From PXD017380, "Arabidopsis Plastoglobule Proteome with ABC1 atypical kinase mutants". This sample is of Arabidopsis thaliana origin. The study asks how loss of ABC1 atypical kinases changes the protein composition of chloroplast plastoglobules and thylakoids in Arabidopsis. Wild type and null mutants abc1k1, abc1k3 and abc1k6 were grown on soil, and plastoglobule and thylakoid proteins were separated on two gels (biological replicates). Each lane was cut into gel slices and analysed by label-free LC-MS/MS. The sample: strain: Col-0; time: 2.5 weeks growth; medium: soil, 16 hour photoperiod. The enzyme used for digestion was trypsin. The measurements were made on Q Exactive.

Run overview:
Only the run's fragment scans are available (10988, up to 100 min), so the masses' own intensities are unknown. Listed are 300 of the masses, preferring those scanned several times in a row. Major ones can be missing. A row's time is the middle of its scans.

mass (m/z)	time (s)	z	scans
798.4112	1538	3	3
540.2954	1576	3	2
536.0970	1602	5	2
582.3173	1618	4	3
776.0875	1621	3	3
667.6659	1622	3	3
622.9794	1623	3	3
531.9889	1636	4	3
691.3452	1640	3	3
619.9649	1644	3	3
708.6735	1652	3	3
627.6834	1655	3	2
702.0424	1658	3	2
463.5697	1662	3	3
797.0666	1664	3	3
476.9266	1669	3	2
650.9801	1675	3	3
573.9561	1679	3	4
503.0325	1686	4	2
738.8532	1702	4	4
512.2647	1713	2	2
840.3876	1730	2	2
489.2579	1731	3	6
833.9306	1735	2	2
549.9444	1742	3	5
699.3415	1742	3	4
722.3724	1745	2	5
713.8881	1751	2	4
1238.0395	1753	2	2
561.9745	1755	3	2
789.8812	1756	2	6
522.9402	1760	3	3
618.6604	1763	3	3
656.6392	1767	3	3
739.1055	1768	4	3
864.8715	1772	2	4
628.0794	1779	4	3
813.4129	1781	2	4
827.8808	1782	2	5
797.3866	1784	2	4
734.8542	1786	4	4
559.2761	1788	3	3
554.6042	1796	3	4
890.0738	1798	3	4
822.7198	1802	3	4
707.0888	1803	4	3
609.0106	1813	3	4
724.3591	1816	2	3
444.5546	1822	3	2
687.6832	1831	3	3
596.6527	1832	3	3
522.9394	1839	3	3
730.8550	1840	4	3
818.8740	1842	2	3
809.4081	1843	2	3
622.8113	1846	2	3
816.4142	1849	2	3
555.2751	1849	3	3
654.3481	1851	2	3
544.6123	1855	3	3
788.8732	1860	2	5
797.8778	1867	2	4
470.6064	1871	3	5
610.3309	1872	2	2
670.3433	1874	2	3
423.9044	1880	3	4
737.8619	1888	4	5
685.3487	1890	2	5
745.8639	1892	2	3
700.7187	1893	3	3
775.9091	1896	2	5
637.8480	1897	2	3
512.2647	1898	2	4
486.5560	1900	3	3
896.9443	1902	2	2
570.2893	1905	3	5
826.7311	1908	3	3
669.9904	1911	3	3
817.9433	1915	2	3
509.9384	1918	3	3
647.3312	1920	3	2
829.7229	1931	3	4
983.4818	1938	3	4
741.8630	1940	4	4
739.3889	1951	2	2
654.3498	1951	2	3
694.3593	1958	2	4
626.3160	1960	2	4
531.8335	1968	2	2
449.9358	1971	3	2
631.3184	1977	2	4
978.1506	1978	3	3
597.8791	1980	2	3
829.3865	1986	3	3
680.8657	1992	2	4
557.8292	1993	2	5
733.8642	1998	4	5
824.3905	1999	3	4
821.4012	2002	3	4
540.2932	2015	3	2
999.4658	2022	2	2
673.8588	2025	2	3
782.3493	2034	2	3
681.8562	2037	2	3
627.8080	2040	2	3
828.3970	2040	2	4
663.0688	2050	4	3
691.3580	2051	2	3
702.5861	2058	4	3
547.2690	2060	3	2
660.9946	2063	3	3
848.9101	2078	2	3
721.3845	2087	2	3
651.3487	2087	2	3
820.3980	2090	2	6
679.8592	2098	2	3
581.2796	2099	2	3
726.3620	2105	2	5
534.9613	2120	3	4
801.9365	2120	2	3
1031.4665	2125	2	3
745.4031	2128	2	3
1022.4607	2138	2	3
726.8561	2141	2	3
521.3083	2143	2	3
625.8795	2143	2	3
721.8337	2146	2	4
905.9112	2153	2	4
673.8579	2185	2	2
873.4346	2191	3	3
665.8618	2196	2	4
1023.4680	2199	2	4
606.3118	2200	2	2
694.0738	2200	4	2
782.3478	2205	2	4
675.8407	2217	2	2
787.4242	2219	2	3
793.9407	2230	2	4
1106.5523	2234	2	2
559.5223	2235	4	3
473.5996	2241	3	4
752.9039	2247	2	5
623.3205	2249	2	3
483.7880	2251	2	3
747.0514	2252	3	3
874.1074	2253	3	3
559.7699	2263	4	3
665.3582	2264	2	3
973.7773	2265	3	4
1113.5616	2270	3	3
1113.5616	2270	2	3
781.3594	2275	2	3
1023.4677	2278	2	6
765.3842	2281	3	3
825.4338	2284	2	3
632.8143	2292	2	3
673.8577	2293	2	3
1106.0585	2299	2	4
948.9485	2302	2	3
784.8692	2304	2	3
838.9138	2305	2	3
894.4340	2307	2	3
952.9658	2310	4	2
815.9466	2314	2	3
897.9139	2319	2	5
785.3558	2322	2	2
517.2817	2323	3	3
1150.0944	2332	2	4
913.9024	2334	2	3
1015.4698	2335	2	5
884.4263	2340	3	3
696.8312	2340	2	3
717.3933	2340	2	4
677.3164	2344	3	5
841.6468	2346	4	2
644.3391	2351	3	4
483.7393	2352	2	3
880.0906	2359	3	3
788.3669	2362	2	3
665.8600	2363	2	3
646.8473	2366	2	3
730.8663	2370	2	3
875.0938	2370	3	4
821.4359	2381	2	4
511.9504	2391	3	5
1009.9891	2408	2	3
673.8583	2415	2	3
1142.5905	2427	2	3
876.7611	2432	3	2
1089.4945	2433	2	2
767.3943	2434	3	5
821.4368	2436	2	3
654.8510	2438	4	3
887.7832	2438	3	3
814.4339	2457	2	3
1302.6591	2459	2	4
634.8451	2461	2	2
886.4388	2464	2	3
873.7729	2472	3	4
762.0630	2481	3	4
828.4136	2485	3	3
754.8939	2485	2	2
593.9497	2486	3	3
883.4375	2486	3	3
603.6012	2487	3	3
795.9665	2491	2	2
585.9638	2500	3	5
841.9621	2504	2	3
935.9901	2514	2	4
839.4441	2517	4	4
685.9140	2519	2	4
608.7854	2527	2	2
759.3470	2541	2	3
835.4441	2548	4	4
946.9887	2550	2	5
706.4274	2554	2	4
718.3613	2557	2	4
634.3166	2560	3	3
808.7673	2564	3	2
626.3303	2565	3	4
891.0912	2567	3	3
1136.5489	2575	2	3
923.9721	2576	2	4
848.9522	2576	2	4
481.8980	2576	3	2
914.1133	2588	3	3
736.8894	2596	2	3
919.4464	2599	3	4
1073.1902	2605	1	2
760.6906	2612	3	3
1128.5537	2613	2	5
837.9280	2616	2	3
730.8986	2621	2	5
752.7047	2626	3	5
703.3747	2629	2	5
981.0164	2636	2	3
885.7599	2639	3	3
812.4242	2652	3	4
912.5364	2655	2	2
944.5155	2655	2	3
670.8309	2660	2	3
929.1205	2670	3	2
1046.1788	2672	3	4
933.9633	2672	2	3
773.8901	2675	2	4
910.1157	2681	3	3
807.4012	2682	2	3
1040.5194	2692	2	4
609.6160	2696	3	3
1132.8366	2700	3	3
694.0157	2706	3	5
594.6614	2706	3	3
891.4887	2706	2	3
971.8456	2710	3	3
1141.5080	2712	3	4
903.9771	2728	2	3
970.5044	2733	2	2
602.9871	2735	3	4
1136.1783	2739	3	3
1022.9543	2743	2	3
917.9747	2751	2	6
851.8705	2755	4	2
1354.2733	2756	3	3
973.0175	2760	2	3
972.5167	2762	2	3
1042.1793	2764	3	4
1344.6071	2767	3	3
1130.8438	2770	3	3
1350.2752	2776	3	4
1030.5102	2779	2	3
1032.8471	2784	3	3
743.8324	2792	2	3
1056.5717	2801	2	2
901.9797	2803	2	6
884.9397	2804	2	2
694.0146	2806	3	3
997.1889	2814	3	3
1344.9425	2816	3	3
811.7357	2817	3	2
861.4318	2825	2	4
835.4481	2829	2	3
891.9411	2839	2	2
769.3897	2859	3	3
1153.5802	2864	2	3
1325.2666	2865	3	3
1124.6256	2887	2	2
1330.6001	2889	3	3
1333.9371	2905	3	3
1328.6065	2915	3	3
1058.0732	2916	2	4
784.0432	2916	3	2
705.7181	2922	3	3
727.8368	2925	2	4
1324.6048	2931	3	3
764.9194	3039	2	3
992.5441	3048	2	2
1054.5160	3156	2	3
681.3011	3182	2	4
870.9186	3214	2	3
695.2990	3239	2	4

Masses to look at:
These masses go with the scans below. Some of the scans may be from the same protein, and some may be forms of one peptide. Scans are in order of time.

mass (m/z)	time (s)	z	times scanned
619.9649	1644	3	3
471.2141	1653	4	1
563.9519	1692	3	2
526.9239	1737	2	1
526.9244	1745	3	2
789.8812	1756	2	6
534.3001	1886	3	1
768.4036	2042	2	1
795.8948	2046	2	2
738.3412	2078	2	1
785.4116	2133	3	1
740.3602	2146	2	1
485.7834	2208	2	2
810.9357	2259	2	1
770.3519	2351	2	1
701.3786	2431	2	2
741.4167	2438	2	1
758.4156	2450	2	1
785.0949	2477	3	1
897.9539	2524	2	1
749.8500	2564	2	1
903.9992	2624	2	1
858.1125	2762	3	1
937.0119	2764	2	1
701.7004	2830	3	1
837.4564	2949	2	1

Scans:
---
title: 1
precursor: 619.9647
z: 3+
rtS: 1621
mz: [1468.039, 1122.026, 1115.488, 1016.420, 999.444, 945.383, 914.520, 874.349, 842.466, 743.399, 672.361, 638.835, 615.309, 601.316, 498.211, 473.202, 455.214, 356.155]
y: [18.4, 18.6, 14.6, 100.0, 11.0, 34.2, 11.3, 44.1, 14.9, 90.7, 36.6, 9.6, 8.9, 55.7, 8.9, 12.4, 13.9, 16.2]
What each peak is:
mz,ion
601.316,y5
672.361,y6 +A
743.399,y7 +A
842.466,y8 +V
874.349,b8
945.383,b9 +A
473.202,b9++
1016.420,b10 +A
1115.488,b11 +V
455.214,internal-PEEV
Sequence: KDGEEGEEAAVAAPEEVK
Est. probability: 0.90
Lower-ranked matches: none in contention

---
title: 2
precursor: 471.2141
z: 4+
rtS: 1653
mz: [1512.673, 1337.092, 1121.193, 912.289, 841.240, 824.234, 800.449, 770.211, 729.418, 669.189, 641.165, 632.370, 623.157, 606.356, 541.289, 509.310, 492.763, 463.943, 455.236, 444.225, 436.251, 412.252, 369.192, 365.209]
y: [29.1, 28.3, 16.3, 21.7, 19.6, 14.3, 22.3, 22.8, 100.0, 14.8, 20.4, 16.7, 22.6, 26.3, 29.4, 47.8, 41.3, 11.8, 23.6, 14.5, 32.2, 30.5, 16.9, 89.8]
What each peak is:
mz,ion
632.370,y5
729.418,y6 +P
365.209,y6++
800.449,y7 +A
436.251,y8++ +A
641.165,b6
770.211,b7 +E
841.240,b8 +A
912.289,b9 +A
623.157,b6-H2O
Sequence: DGEEGEEAAVAAPEEVKK with an aluminium ion in place of three protons (+23.958 Da) (unlocalised)
Est. probability: 0.40
Lower-ranked matches: none in contention

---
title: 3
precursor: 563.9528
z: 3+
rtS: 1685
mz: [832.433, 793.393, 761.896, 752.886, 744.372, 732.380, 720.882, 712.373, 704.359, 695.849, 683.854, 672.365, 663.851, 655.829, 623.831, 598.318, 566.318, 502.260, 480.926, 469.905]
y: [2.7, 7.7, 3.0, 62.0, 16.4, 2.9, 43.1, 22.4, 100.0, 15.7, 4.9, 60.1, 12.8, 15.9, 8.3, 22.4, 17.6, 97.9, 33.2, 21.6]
What each peak is: none made
Sequence: no peptide assigned

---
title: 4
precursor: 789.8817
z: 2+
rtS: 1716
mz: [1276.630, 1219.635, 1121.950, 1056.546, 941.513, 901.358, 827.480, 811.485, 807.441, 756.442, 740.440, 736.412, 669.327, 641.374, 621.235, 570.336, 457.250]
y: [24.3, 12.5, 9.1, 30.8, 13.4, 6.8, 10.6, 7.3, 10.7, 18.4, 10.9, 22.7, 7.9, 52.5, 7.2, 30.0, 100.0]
What each peak is:
mz,ion
457.250,y3 +FYK
570.336,y4 +I
641.374,y5 +A
Sequence: EEYGQTVMAIFYK
Est. probability: 0.90
Lower-ranked matches: none in contention

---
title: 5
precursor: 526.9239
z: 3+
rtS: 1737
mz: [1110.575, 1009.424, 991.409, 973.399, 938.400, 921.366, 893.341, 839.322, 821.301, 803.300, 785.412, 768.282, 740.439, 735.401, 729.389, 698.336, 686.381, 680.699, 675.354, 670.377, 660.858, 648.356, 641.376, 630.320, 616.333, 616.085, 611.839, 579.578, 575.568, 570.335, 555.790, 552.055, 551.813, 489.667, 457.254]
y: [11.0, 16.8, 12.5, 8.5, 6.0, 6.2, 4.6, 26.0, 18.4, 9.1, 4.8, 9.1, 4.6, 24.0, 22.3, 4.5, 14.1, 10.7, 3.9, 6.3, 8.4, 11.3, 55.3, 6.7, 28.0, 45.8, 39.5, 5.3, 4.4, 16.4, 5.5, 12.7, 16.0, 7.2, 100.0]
What each peak is:
mz,ion
570.335,y4
641.376,y5 +A
938.400,b8
1009.424,b9 +A
921.366,b8-NH3
991.409,b9-H2O
Sequence: EEYGQTVMAIFYK
Est. probability: 0.55
Lower-ranked matches: none in contention

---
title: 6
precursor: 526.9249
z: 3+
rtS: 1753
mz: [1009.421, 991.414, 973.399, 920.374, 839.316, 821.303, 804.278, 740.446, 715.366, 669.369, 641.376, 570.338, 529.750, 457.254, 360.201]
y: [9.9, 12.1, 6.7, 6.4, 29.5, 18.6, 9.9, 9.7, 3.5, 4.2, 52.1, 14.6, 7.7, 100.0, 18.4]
What each peak is:
mz,ion
570.338,y4
641.376,y5 +A
1009.421,b9
920.374,b8-H2O
991.414,b9-H2O
Sequence: EEYGQTVMAIFYK
Est. probability: 0.60
Lower-ranked matches: none in contention

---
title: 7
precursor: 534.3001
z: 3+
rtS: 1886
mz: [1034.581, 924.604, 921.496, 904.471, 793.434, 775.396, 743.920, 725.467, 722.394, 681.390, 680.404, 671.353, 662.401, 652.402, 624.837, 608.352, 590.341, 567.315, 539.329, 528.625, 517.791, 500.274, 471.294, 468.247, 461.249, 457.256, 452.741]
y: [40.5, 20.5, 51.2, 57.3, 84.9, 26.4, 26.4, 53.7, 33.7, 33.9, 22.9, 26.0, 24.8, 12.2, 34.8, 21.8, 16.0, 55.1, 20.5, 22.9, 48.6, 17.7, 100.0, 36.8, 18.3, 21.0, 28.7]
What each peak is:
mz,ion
471.294,y4
608.352,y5 +H
722.394,y6 +N
793.434,y7 +A
921.496,y8 +Q
461.249,y8++
1034.581,y9 +L
517.791,y9++
624.837,y11++ +DV
681.390,y12++ +L
468.247,b4
567.315,b5 +V
680.404,b6 +L
671.353,b12++
904.471,y8-NH3
452.741,y8-NH3++
652.402,a6
528.625,precursor-NH3+++
Sequence: (pyro)-QKLDVLQANHPNLK
Est. probability: 0.99
Lower-ranked matches: none in contention

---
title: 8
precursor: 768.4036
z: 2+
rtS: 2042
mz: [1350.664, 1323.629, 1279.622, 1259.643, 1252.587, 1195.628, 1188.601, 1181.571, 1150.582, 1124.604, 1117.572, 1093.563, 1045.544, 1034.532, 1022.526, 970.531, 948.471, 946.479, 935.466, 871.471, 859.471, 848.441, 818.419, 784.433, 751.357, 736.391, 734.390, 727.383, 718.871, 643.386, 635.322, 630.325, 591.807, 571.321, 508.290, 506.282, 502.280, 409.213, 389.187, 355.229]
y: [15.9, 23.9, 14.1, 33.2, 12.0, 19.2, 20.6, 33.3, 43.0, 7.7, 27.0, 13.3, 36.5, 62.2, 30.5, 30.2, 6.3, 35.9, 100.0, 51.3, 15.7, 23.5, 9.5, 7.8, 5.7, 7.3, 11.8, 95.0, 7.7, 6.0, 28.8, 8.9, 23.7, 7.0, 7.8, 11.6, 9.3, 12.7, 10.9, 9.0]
What each peak is:
mz,ion
506.282,y4
635.322,y5 +E
734.390,y6 +V
848.441,y7 +N
935.466,y8 +S
1034.532,y9 +V
1181.571,y10 +M(ox)
1252.587,y11 +A
1323.629,y12 +A
718.871,y13++ +I
355.229,b4
571.321,y5-CH4SO
784.433,y7-CH4SO
871.471,y8-CH4SO
970.531,y9-CH4SO
1117.572,y10-CH4SO
1259.643,y12-CH4SO
389.187,internal-AAM(ox)V
Sequence: VIAAM(ox)VSNVEAM(ox)IR
Est. probability: 0.99
Lower-ranked matches: none in contention
Apparently also in the isolation window: SPAEGAYSEGLLNAR/2 at m/z 767.88, with y8 859.471, y9 1022.526, y10 1093.563, y13 1350.664

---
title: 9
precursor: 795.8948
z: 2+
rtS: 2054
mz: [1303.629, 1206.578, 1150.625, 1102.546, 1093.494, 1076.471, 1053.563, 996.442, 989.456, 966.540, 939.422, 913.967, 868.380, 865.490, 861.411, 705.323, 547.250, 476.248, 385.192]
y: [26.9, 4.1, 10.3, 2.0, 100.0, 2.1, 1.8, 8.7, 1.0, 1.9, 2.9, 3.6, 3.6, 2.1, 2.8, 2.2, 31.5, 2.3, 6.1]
What each peak is:
mz,ion
476.248,y4
705.323,y6 +ND
868.380,y7 +Y
939.422,y8 +A
996.442,y9 +G
1093.494,y10 +P
547.250,y10++
1206.578,y11 +I
1303.629,y12 +P
1076.471,y10-NH3
Sequence: SSLPIPGAYNDETAR
Est. probability: 0.99
Lower-ranked matches: none in contention

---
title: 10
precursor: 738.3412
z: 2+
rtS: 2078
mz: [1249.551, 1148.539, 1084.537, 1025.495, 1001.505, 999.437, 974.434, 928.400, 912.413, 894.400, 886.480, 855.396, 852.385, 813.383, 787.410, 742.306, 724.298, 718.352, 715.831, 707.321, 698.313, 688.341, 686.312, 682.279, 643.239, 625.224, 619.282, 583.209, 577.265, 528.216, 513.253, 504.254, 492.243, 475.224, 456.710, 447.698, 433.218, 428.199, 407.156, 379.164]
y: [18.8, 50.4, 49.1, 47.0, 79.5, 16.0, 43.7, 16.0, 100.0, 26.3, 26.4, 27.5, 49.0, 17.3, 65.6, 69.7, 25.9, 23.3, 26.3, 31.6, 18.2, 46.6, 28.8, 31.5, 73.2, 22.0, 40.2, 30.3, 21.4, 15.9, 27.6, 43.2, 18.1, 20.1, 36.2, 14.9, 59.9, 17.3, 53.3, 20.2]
What each peak is:
mz,ion
433.218,y4
504.254,y5 +A
643.239,y6 +D(al)
742.306,y7 +V
855.396,y8 +I
428.199,y8++
407.156,b4
625.224,y6-H2O
724.298,y7-H2O
379.164,a4
Sequence: GGYEITIVDASNGR and an aluminium ion in place of three protons (+23.958 Da), position not fixed by the fragments
Est. probability: 0.40
Lower-ranked matches: none in contention

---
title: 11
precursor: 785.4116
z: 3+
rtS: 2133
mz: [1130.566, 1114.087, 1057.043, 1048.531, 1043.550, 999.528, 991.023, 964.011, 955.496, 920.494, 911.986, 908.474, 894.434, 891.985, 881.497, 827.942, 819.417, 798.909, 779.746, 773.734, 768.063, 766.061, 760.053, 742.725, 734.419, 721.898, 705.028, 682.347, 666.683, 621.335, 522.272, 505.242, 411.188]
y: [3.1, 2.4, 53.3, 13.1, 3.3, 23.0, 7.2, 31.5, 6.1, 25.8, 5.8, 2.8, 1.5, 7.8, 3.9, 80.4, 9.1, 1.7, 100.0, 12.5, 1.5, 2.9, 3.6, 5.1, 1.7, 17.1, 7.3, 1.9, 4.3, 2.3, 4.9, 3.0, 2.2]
What each peak is: none made
Sequence: unknown

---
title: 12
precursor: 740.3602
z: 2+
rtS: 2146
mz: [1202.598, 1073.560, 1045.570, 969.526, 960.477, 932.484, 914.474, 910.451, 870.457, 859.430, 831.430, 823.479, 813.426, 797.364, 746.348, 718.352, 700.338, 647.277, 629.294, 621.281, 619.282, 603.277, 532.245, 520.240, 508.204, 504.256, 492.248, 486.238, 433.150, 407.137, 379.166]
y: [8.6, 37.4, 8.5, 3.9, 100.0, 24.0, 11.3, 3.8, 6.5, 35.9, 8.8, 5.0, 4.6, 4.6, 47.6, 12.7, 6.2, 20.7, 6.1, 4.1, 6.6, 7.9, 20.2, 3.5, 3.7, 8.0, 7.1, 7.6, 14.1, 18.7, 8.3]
What each peak is:
mz,ion
532.245,y5
647.277,y6 +D
746.348,y7 +V
859.430,y8 +I
960.477,y9 +T
1073.560,y10 +I
1202.598,y11 +E
520.240,b5
621.281,b6 +T
603.277,b6-H2O
492.248,a5
Sequence: GGYEITIVDAS(fo)NGR
Est. probability: 0.80
Lower-ranked matches: none in contention

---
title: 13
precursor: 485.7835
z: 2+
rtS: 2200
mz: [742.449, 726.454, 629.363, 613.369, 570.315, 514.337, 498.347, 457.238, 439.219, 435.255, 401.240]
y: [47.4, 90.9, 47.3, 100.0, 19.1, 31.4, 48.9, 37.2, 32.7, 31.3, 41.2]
What each peak is:
mz,ion
514.337,y4
629.363,y5 +D
742.449,y6 +I
570.315,b5
439.219,b4-H2O
Sequence: EVIDIIP(ox)R
Est. probability: 0.70
Lower-ranked matches: none in contention

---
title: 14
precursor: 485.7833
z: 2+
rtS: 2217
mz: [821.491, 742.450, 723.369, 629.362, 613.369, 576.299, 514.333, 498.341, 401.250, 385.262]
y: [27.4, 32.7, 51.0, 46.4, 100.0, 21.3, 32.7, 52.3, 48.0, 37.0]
What each peak is:
mz,ion
401.250,y3 +IP(ox)R
514.333,y4 +I
629.362,y5 +D
742.450,y6 +I
Sequence: EVIDIIP(ox)R
Est. probability: 0.70
Lower-ranked matches: none in contention

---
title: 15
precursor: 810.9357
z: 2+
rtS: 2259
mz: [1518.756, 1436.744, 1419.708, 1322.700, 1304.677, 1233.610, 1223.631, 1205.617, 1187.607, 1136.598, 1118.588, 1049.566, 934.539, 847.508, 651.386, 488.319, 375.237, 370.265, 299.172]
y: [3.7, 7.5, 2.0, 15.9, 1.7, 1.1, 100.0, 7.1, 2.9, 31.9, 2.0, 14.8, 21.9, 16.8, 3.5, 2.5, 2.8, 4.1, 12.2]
What each peak is:
mz,ion
375.237,y3 +SLR
488.319,y4 +L
651.386,y5 +Y
847.508,y7 +PV
934.539,y8 +S
1049.566,y9 +D
1136.598,y10 +S
1223.631,y11 +S
1322.700,y12 +V
1436.744,y13 +N
299.172,b3 +LAN
1118.588,y10-H2O
1205.617,y11-H2O
1419.708,y13-NH3
Sequence: LANVSSDSPVYLSLR
Est. probability: 0.99
Lower-ranked matches: none in contention

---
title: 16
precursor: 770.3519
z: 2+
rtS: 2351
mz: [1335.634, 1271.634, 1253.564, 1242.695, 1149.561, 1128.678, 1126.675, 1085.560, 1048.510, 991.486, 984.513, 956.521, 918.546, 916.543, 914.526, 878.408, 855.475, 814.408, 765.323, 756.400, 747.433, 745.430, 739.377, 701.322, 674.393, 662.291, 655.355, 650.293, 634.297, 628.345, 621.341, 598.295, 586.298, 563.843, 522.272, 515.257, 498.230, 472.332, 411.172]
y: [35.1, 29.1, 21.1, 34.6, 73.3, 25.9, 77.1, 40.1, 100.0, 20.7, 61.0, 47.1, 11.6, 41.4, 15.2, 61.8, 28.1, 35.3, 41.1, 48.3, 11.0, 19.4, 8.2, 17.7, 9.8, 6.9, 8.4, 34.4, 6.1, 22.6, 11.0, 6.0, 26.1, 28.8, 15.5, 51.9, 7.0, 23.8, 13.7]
What each peak is:
mz,ion
650.293,y6
765.323,y7 +D
878.408,y8 +L
991.486,y9 +L
1048.510,y10 +G
1149.561,y11 +T
1335.634,y12 +W
662.291,b6
586.298,y6-CH4SO
701.322,y7-CH4SO
814.408,y8-CH4SO
984.513,y10-CH4SO
1085.560,y11-CH4SO
1271.634,y12-CH4SO
598.295,b6-CH4SO
Sequence: GM(ox)WTGLLDGM(ox)DGRV
Est. probability: 0.99
Lower-ranked matches: none in contention

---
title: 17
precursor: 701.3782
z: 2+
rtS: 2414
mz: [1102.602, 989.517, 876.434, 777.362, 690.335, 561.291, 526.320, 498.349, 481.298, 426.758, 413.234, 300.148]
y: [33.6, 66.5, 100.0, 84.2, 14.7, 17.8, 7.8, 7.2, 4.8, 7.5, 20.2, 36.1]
What each peak is:
mz,ion
561.291,y5
690.335,y6 +E
777.362,y7 +S
876.434,y8 +V
989.517,y9 +L
1102.602,y10 +L
413.234,b4
526.320,b5 +L
Sequence: GLELLVSEGES(fo)IK
Est. probability: 0.85
Lower-ranked matches: none in contention

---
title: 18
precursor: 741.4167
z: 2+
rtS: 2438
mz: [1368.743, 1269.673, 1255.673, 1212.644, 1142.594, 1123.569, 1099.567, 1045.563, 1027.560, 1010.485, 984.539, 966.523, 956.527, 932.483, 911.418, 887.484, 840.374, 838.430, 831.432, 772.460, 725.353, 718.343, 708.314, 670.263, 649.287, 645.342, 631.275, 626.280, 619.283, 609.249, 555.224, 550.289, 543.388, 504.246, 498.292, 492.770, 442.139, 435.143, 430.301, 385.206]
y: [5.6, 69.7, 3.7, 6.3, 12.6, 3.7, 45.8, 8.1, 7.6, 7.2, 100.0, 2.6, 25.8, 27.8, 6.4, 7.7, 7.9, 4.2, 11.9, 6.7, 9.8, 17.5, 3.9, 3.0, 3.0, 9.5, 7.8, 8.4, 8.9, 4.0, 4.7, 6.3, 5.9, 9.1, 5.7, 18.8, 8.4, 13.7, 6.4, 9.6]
What each peak is:
mz,ion
430.301,y4
543.388,y5 +L
772.460,y7 +ND
887.484,y8 +D
984.539,y9 +P
492.770,y9++
1099.567,y10 +D
550.289,y10++
1212.644,y11 +L
1269.673,y12 +G
1368.743,y13 +V
498.292,b5
1123.569,b11
966.523,y9-H2O
385.206,internal-VGLD
626.280,internal-PDNDLA
Sequence: IVGLDPDNDLAVLK
Est. probability: 0.99
Lower-ranked matches: none in contention

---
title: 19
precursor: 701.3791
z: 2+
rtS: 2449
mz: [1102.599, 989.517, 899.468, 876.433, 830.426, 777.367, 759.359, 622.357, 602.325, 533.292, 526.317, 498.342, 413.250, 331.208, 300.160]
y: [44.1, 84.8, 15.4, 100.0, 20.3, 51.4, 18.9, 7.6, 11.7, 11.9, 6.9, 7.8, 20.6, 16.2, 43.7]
What each peak is:
mz,ion
533.292,y5
777.367,y7 +S(fo)E
876.433,y8 +V
989.517,y9 +L
1102.599,y10 +L
300.160,b3 +GLE
526.317,b5 +LL
759.359,y7-H2O
Sequence: GLELLVS(fo)EGESIK
Est. probability: 0.35
Lower-ranked matches: none in contention

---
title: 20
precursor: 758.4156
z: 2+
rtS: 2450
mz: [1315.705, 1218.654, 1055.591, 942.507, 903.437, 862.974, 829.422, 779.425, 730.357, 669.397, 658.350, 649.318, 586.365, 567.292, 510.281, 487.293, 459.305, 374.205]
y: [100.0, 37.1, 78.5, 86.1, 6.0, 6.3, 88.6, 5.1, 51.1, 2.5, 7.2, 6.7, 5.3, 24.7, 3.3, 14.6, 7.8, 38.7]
What each peak is:
mz,ion
567.292,y5
730.357,y6 +Y
829.422,y7 +V
942.507,y8 +I
1055.591,y9 +L
1218.654,y10 +Y
1315.705,y11 +P
669.397,b6-H2O
487.293,internal-PYLI
586.365,internal-PYLIV
Sequence: TVPYLIVYGTAYR
Est. probability: 0.99
Lower-ranked matches: none in contention

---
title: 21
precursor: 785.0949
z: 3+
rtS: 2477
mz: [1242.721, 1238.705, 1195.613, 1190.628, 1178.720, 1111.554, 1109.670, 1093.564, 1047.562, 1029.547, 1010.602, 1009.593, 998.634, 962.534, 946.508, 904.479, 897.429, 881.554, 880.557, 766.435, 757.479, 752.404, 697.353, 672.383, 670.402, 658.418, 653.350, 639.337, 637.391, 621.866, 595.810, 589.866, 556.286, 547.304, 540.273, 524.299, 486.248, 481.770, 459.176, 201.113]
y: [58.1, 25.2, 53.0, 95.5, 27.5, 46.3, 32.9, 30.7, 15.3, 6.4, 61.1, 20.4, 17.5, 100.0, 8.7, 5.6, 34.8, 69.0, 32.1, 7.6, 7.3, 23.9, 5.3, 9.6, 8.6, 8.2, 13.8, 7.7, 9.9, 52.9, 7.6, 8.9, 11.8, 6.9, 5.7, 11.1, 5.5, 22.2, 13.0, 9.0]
What each peak is:
mz,ion
658.418,y6
757.479,y7 +V
998.634,y9 +LQ
1242.721,y11 +PM(ox)
621.866,y11++
672.383,y12++ +T
639.337,b6
897.429,b10
1111.554,b12 +IT
556.286,b12++
1178.720,y11-CH4SO
589.866,y11-CH4SO++
1047.562,b12-CH4SO
1093.564,b12-H2O
1190.628,b13-H2O
595.810,b13-H2O++
Sequence: HIGM(ox)IAGGSGITPM(ox)LQVIDAIVK
Est. probability: 0.90
Lower-ranked matches: none in contention

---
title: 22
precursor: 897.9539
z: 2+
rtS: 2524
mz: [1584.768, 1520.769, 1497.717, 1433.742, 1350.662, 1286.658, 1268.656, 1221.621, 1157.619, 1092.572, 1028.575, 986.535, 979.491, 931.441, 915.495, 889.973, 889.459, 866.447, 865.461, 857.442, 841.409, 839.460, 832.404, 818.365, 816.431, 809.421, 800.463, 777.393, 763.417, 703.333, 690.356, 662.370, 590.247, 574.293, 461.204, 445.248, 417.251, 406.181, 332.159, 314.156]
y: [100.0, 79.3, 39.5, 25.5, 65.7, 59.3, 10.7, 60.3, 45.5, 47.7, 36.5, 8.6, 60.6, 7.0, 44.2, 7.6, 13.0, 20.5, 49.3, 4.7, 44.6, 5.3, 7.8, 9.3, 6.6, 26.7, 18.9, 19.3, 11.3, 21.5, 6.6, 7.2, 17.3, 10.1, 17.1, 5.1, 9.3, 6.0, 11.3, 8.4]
What each peak is:
mz,ion
662.370,y5
763.417,y6 +T
979.491,y8 +DT
1092.572,y9 +L
1221.621,y10 +E
1350.662,y11 +E
1497.717,y12 +F
1584.768,y13 +S
841.409,y14++ +P
445.248,b4
574.293,b5 +E
703.333,b6 +E
931.441,b8 +LD
800.463,y7-CH4SO
915.495,y8-CH4SO
1028.575,y9-CH4SO
1157.619,y10-CH4SO
1286.658,y11-CH4SO
1433.742,y12-CH4SO
1520.769,y13-CH4SO
832.404,y14-H2O++
417.251,a4
332.159,internal-PSF
461.204,internal-PSFE
590.247,internal-PSFEE
Sequence: LPSFEELDTTNM(ox)LLR
Est. probability: 0.99
Lower-ranked matches: none in contention

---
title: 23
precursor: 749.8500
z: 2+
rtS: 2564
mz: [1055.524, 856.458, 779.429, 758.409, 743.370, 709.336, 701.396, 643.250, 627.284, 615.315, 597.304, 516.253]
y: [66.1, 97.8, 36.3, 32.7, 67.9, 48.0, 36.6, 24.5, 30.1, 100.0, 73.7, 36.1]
What each peak is:
mz,ion
643.250,y5
516.253,b4
615.315,b5 +V
743.370,b6 +Q
856.458,b7 +L
597.304,b5-H2O
1055.524,b9-NH3
Sequence: (pyro)-QFEKVQLSEM(ox)NF
Est. probability: 0.90
Lower-ranked matches: none in contention

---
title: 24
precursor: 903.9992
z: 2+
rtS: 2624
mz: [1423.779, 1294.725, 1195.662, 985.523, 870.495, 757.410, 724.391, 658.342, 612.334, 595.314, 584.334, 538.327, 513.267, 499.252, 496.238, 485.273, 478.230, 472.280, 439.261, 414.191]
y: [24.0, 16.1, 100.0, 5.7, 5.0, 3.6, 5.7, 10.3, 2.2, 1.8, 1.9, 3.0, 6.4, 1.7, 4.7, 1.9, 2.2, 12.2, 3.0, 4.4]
What each peak is:
mz,ion
472.280,y4
658.342,y6 +GE
757.410,y7 +V
870.495,y8 +L
985.523,y9 +D
1195.662,y11 +PL
1294.725,y12 +V
1423.779,y13 +E
513.267,b5
612.334,b6 +V
496.238,b5-NH3
595.314,b6-NH3
485.273,a5
538.327,internal-PLDLV
Sequence: VNGIEVPLDLVGEPLDK
Est. probability: 0.99
Lower-ranked matches: none in contention

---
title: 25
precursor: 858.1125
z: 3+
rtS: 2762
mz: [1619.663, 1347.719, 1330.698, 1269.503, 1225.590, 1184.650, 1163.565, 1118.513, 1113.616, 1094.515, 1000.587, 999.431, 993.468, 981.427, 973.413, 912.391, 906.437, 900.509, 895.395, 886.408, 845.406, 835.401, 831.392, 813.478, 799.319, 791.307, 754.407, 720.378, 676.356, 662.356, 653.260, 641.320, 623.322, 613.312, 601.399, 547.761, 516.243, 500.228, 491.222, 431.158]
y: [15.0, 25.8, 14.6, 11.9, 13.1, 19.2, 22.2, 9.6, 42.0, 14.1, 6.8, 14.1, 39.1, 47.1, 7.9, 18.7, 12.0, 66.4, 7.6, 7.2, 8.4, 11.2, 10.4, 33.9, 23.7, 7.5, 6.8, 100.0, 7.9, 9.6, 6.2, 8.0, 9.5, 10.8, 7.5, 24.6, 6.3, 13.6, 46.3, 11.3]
What each peak is:
mz,ion
601.399,y5
813.478,y7 +PD
900.509,y8 +S
1113.616,y10 +NV
1184.650,y11 +A
1347.719,y12 +Y
799.319,b7
912.391,b8 +I
999.431,b9 +S
1225.590,b11 +LL
1330.698,y12-NH3
653.260,b6-H2O
895.395,b8-NH3
981.427,b9-H2O
1094.515,b10-H2O
Sequence: NPEDNTQISLLYANVSPDDILLK
Est. probability: 0.90
Lower-ranked matches: none in contention

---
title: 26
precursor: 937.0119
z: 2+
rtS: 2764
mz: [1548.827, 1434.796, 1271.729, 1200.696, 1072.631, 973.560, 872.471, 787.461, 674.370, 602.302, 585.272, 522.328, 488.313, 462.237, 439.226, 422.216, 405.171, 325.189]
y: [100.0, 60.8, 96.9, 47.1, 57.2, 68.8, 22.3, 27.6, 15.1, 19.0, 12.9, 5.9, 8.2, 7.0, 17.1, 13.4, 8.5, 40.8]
What each peak is:
mz,ion
488.313,y4
674.370,y6 +AD
787.461,y7 +L
973.560,y9 +SV
1072.631,y10 +V
1200.696,y11 +Q
1271.729,y12 +A
1434.796,y13 +Y
1548.827,y14 +N
325.189,b3 +NPL
439.226,b4 +N
602.302,b5 +Y
585.272,b5-NH3
462.237,internal-LNYA
Sequence: NPLNYAQVSVLADDILK
Est. probability: 0.99
Lower-ranked matches: none in contention

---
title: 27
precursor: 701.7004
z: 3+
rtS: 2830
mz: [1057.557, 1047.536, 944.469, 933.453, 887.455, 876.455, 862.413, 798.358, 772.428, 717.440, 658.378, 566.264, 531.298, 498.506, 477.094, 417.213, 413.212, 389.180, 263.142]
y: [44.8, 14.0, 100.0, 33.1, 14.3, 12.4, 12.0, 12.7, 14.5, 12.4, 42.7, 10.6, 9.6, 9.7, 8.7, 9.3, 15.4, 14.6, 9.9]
What each peak is:
mz,ion
658.378,y6
772.428,y7 +N
887.455,y8 +D
944.469,y9 +G
1057.557,y10 +L
389.180,b3 +GLW(diox)
862.413,b7
933.453,b8 +A
417.213,internal-PFTA
Sequence: GLW(diox)QPFTALLGDNPSIDVK
Est. probability: 0.35
Lower-ranked matches: none in contention

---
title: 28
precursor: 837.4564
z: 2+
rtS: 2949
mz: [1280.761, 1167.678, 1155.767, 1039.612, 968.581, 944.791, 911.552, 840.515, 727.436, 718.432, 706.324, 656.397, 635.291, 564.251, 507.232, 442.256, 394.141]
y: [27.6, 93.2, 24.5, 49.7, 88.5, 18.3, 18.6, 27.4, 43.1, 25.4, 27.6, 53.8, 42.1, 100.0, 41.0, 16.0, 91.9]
What each peak is:
mz,ion
656.397,y6
727.436,y7 +A
840.515,y8 +I
911.552,y9 +A
968.581,y10 +G
1039.612,y11 +A
1167.678,y13 +GA
1280.761,y14 +L
394.141,b3 +(fo)-FAM(ox)
507.232,b4 +L
564.251,b5 +G
635.291,b6 +A
706.324,b7 +A
Sequence: (fo)-FAM(ox)LGAAGAIAPEILGK
Est. probability: 0.90
Lower-ranked matches: none in contention

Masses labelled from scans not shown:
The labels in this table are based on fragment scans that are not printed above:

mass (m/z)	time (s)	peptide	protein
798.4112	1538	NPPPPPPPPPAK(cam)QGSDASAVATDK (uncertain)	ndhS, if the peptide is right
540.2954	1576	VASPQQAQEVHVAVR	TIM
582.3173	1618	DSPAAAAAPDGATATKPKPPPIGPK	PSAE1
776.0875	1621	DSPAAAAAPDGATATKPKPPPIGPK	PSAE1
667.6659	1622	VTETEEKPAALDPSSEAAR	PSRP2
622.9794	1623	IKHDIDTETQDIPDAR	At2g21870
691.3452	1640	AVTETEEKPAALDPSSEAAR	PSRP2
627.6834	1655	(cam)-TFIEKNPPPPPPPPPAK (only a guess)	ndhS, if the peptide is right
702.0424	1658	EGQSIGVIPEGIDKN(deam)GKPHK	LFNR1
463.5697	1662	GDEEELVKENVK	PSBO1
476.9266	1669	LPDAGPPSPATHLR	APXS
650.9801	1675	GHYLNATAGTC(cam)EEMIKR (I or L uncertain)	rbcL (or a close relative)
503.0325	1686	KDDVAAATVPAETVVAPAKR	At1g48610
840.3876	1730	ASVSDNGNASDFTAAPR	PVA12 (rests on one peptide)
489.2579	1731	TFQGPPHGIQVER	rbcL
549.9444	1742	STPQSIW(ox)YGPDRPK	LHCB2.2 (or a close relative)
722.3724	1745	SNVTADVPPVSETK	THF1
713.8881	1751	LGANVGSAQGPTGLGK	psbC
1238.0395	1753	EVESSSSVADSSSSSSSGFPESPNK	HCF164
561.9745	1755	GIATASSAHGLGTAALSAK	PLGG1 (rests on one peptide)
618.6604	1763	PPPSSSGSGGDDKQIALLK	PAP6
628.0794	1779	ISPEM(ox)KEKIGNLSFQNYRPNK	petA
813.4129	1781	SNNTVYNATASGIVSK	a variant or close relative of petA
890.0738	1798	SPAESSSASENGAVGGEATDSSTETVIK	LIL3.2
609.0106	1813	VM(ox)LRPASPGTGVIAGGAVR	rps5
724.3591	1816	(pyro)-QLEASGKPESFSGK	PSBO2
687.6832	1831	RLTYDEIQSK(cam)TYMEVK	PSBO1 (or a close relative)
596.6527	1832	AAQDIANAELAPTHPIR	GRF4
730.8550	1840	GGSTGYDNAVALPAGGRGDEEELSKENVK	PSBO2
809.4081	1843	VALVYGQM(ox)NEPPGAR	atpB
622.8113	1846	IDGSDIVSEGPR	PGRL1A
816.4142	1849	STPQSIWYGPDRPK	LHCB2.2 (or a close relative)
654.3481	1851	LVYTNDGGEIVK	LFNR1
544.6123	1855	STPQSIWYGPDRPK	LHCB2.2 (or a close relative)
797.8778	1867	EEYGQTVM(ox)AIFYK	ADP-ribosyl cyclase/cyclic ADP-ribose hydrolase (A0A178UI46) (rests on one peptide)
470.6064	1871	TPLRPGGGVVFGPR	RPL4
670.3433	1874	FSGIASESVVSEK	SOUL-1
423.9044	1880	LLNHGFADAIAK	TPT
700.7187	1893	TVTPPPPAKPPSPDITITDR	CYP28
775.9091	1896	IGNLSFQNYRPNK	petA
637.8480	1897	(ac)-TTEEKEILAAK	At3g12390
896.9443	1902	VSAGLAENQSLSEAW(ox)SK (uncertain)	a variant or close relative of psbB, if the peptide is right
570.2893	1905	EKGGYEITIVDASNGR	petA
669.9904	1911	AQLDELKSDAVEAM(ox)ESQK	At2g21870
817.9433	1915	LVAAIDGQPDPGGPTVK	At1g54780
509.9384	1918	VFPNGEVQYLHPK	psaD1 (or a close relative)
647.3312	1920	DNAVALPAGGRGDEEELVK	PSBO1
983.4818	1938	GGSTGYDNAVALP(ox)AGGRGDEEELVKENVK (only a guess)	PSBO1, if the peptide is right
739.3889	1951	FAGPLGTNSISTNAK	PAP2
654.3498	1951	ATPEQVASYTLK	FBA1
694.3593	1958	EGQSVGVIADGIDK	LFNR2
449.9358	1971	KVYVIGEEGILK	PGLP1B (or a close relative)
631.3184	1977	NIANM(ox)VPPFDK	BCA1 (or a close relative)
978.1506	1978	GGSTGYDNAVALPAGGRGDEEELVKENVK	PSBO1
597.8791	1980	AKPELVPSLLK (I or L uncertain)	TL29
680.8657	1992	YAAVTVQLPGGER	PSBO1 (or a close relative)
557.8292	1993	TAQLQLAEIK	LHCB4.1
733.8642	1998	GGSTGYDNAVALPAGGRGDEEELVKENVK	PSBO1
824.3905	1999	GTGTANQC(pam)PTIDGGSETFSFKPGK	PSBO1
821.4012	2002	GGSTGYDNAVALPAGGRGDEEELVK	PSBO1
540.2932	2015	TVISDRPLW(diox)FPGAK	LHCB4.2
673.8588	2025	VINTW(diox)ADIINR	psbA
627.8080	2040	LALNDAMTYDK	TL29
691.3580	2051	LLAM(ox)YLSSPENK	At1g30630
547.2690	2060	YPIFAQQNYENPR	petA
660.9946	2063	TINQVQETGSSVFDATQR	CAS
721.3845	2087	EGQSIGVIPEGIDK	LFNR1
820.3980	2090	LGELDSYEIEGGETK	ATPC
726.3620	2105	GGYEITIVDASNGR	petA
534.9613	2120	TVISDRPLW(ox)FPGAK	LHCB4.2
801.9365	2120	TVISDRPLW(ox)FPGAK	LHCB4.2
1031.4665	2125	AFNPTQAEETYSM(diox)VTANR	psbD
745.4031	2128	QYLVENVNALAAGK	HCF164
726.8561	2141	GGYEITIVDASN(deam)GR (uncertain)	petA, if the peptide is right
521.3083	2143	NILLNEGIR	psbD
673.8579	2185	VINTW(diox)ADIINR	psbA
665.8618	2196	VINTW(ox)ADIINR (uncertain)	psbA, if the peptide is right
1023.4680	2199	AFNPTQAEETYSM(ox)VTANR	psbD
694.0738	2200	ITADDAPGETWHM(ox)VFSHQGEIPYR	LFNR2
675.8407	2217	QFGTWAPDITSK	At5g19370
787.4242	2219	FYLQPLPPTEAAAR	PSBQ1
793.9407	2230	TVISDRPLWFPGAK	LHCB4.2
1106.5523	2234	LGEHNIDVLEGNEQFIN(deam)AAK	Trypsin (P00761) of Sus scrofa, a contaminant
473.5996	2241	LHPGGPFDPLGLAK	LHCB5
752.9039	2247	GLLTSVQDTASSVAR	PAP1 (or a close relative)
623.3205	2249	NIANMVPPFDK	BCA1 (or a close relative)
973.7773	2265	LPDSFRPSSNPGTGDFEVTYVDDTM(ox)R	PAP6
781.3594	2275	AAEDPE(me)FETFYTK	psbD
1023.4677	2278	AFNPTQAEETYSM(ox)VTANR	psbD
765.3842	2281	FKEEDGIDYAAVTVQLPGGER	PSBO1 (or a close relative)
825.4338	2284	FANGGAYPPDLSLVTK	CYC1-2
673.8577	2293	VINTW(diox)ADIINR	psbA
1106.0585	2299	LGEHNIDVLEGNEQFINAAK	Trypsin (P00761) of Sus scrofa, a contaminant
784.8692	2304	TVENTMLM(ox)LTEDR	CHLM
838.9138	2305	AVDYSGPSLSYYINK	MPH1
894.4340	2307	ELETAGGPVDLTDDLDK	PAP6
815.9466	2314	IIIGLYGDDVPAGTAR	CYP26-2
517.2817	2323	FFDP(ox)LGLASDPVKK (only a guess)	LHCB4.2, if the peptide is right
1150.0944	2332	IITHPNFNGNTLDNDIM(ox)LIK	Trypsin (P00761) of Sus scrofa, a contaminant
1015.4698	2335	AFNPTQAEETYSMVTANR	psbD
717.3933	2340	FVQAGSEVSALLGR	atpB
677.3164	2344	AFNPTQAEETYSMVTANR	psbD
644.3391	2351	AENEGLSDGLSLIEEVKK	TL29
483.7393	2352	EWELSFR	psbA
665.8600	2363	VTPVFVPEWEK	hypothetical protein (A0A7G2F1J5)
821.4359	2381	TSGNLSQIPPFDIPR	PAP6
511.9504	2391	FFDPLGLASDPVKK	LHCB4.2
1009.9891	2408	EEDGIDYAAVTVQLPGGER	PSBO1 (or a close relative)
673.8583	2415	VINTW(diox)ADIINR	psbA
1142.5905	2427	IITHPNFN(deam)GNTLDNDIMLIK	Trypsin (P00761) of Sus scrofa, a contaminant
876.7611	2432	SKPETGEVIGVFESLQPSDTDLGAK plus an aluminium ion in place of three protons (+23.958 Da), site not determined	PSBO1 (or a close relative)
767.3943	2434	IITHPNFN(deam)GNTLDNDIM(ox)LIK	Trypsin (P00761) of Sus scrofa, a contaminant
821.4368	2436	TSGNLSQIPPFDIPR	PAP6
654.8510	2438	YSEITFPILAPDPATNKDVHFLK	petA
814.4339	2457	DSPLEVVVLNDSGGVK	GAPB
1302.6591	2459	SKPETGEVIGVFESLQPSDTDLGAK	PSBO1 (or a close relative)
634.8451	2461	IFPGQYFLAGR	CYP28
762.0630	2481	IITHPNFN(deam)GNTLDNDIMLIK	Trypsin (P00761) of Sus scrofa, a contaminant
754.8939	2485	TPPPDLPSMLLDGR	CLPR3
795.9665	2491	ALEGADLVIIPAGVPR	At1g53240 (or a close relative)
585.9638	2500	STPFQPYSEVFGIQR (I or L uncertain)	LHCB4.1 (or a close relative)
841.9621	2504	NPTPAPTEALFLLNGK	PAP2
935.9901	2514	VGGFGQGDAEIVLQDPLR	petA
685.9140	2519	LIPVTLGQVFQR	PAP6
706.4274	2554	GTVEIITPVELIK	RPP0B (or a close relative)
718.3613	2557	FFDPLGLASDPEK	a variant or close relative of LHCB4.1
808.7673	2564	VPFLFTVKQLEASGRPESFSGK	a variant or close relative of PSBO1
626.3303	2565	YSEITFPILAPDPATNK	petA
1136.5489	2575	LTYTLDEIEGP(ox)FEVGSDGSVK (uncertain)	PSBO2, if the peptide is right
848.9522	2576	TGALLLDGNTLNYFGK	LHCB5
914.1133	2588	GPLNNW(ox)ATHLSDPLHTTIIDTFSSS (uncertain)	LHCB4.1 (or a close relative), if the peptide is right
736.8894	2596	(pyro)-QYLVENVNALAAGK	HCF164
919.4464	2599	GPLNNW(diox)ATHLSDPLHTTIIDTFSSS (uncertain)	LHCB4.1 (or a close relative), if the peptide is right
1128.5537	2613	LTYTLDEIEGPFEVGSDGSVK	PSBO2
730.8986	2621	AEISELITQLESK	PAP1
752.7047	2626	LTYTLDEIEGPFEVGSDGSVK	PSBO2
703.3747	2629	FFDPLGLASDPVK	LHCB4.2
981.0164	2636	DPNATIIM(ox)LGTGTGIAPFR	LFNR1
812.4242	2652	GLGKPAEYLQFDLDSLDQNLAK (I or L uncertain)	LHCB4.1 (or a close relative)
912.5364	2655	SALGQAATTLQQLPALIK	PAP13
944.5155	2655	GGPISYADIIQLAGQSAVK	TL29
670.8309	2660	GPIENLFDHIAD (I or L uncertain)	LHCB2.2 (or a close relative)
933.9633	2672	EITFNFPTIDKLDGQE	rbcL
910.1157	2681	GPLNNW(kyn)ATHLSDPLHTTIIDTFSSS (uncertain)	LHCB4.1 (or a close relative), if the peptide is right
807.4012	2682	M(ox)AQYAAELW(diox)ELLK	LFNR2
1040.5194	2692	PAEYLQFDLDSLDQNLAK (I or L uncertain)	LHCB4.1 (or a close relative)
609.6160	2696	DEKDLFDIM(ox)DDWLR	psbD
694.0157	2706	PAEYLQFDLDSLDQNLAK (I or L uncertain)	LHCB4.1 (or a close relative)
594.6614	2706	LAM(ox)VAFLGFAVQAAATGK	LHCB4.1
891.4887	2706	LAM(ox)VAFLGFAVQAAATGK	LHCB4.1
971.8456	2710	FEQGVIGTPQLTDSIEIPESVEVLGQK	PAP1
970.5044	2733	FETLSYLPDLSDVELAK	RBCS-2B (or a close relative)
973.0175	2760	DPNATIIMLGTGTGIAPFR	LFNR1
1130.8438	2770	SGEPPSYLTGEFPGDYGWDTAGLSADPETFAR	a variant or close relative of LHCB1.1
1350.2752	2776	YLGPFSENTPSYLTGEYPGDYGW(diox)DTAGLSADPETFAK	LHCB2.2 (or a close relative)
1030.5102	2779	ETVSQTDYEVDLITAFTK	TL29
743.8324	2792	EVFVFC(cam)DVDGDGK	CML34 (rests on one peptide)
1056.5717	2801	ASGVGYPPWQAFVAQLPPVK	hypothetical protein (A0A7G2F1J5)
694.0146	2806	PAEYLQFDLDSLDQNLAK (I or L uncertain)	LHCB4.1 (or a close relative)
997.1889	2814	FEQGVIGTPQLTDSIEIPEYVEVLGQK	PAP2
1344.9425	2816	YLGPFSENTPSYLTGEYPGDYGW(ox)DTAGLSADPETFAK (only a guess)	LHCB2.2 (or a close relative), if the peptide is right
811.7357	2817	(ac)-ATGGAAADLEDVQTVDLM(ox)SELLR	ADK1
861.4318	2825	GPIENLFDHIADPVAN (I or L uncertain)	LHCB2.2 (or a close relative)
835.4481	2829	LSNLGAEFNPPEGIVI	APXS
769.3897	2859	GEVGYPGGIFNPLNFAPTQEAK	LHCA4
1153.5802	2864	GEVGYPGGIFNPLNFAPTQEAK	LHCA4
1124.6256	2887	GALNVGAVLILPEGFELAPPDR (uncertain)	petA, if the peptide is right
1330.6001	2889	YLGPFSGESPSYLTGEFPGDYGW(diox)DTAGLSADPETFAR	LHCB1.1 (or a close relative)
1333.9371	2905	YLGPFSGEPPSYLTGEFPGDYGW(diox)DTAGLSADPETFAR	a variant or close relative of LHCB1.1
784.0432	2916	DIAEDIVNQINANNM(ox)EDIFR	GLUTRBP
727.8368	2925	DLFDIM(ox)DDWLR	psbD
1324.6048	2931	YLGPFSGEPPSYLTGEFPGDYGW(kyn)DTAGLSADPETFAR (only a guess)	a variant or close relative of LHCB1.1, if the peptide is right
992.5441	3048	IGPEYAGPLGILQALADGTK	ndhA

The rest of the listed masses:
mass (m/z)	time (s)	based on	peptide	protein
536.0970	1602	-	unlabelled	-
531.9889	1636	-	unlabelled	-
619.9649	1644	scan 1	KDGEEGEEAAVAAPEEVK	RPS8A
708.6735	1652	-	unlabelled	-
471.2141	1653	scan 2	DGEEGEEAAVAAPEEVKK + an aluminium ion in place of three protons (+23.958 Da) (site open) (only a guess)	RPS8A, if the peptide is right
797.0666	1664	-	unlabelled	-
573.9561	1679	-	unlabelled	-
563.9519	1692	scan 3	unlabelled	-
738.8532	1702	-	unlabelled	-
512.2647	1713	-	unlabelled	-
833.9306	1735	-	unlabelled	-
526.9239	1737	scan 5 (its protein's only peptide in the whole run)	EEYGQTVMAIFYK (uncertain)	ADP-ribosyl cyclase/cyclic ADP-ribose hydrolase (A0A178UI46), if the peptide is right (rests on one peptide)
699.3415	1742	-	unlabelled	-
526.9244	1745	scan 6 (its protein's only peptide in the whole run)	EEYGQTVMAIFYK (uncertain)	ADP-ribosyl cyclase/cyclic ADP-ribose hydrolase (A0A178UI46), if the peptide is right (rests on one peptide)
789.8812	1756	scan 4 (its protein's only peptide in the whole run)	EEYGQTVMAIFYK	ADP-ribosyl cyclase/cyclic ADP-ribose hydrolase (A0A178UI46) (rests on one peptide)
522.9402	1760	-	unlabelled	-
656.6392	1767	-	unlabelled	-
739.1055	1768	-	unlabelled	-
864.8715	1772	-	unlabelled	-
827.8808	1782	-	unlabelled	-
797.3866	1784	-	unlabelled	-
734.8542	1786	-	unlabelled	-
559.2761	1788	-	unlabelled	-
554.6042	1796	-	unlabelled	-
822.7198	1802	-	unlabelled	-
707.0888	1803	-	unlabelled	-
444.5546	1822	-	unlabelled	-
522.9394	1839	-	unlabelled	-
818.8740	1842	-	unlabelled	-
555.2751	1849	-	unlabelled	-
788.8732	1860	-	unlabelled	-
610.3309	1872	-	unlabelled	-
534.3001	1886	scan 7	(pyro)-QKLDVLQANHPNLK	CBR2
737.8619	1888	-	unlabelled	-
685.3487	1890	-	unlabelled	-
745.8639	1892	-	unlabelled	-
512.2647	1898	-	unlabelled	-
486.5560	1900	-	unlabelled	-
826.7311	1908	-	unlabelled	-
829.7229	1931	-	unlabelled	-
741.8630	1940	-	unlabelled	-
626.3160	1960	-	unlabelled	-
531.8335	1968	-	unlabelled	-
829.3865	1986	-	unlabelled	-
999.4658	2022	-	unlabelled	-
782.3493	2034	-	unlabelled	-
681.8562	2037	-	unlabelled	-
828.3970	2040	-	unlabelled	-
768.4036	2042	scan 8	VIAAM(ox)VSNVEAM(ox)IR	At5g53850
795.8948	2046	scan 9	SSLPIPGAYNDETAR	hypothetical protein (A0A7G2FCZ8)
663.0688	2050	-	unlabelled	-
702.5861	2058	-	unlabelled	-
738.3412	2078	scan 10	GGYEITIVDASNGR, carrying an aluminium ion in place of three protons (+23.958 Da) at an undetermined site (only a guess)	petA, if the peptide is right
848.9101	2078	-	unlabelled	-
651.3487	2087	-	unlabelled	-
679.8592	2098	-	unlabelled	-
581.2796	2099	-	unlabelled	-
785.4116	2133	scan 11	unlabelled	-
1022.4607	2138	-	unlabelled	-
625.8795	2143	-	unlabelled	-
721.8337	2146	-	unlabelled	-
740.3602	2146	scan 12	GGYEITIVDAS(fo)NGR (uncertain)	petA, if the peptide is right
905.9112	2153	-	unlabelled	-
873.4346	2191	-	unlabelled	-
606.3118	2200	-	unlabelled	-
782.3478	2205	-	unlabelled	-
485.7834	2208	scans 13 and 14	EVIDIIP(ox)R (uncertain)	petA, if the peptide is right
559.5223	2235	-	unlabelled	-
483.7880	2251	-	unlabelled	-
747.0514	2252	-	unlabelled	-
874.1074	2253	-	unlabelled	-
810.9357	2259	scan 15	LANVSSDSPVYLSLR	hypothetical protein (A0A7G2F1J5)
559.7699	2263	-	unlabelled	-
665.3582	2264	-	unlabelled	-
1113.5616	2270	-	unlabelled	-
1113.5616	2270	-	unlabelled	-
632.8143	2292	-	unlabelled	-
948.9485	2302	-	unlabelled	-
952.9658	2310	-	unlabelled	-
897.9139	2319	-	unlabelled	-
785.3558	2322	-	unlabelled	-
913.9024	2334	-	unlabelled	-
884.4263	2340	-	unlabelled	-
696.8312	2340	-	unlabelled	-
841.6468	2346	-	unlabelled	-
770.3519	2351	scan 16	GM(ox)WTGLLDGM(ox)DGRV	hypothetical protein (A0A7G2F1J5)
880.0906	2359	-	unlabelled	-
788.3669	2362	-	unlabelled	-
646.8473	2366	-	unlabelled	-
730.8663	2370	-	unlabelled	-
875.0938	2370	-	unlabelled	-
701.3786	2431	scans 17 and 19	GLELLVSEGES(fo)IK	petA
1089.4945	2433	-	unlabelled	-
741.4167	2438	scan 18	IVGLDPDNDLAVLK	DEGP5
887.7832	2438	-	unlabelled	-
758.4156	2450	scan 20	TVPYLIVYGTAYR	DEGP5
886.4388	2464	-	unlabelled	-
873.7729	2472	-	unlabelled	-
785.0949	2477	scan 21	HIGM(ox)IAGGSGITPM(ox)LQVIDAIVK	CBR2
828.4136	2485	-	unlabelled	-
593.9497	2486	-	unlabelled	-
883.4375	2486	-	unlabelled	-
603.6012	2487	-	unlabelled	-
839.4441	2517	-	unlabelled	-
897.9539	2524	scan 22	LPSFEELDTTNM(ox)LLR	CLPP3
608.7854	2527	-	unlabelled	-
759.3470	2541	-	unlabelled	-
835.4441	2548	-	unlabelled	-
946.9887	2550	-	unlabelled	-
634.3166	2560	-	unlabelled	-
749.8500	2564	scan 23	(pyro)-QFEKVQLSEM(ox)NF	petA
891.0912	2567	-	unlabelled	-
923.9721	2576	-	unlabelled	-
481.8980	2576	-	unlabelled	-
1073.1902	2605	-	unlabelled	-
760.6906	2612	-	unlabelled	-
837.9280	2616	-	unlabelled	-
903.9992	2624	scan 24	VNGIEVPLDLVGEPLDK	At1g32220
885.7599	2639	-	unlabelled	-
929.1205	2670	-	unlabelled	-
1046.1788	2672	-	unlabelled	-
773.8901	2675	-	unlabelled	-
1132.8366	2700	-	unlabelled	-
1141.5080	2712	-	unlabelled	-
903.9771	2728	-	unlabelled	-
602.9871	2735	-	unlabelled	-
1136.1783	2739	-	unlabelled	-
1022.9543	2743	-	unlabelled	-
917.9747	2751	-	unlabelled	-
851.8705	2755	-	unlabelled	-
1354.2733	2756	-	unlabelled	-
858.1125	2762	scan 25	NPEDNTQISLLYANVSPDDILLK	CBR2
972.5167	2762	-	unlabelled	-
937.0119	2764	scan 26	NPLNYAQVSVLADDILK	ATPC
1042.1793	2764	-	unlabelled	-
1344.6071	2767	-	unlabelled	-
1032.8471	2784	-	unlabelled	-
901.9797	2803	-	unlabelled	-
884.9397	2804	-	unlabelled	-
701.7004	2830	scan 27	GLW(diox)QPFTALLGDNPSIDVK (only a guess)	ATPC, if the peptide is right
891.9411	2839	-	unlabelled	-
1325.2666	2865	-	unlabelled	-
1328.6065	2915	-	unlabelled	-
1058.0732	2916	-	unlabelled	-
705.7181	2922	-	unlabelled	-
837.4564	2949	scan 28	(fo)-FAM(ox)LGAAGAIAPEILGK	LHCA3
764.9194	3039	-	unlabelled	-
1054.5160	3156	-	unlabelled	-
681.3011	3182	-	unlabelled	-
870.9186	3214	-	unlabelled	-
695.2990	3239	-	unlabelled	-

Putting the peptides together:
- Scans 7, 21 and 25: 3 peptides of NADH-cytochrome b5 reductase-like protein (CBR2, P83291). These scans cover residues 190-249 of its 328 residues.
- Scans 15 and 16: 2 peptides of hypothetical protein (AT9943_LOCUS16979, A0A7G2F1J5). These scans cover residues 455-469 and 496-509 of its 509 residues.
- Scans 17 and 23: 2 peptides of Cytochrome f (petA, P56771). These scans cover residues 245-257 and 309-320 of its 320 residues. Scans 10, 12, 13, 14 and 19 may belong here too.
- Scans 18 and 20: 2 peptides of Protease Do-like 5, chloroplastic (DEGP5, Q9SEL7). These scans cover residues 180-193 and 308-320 of its 323 residues.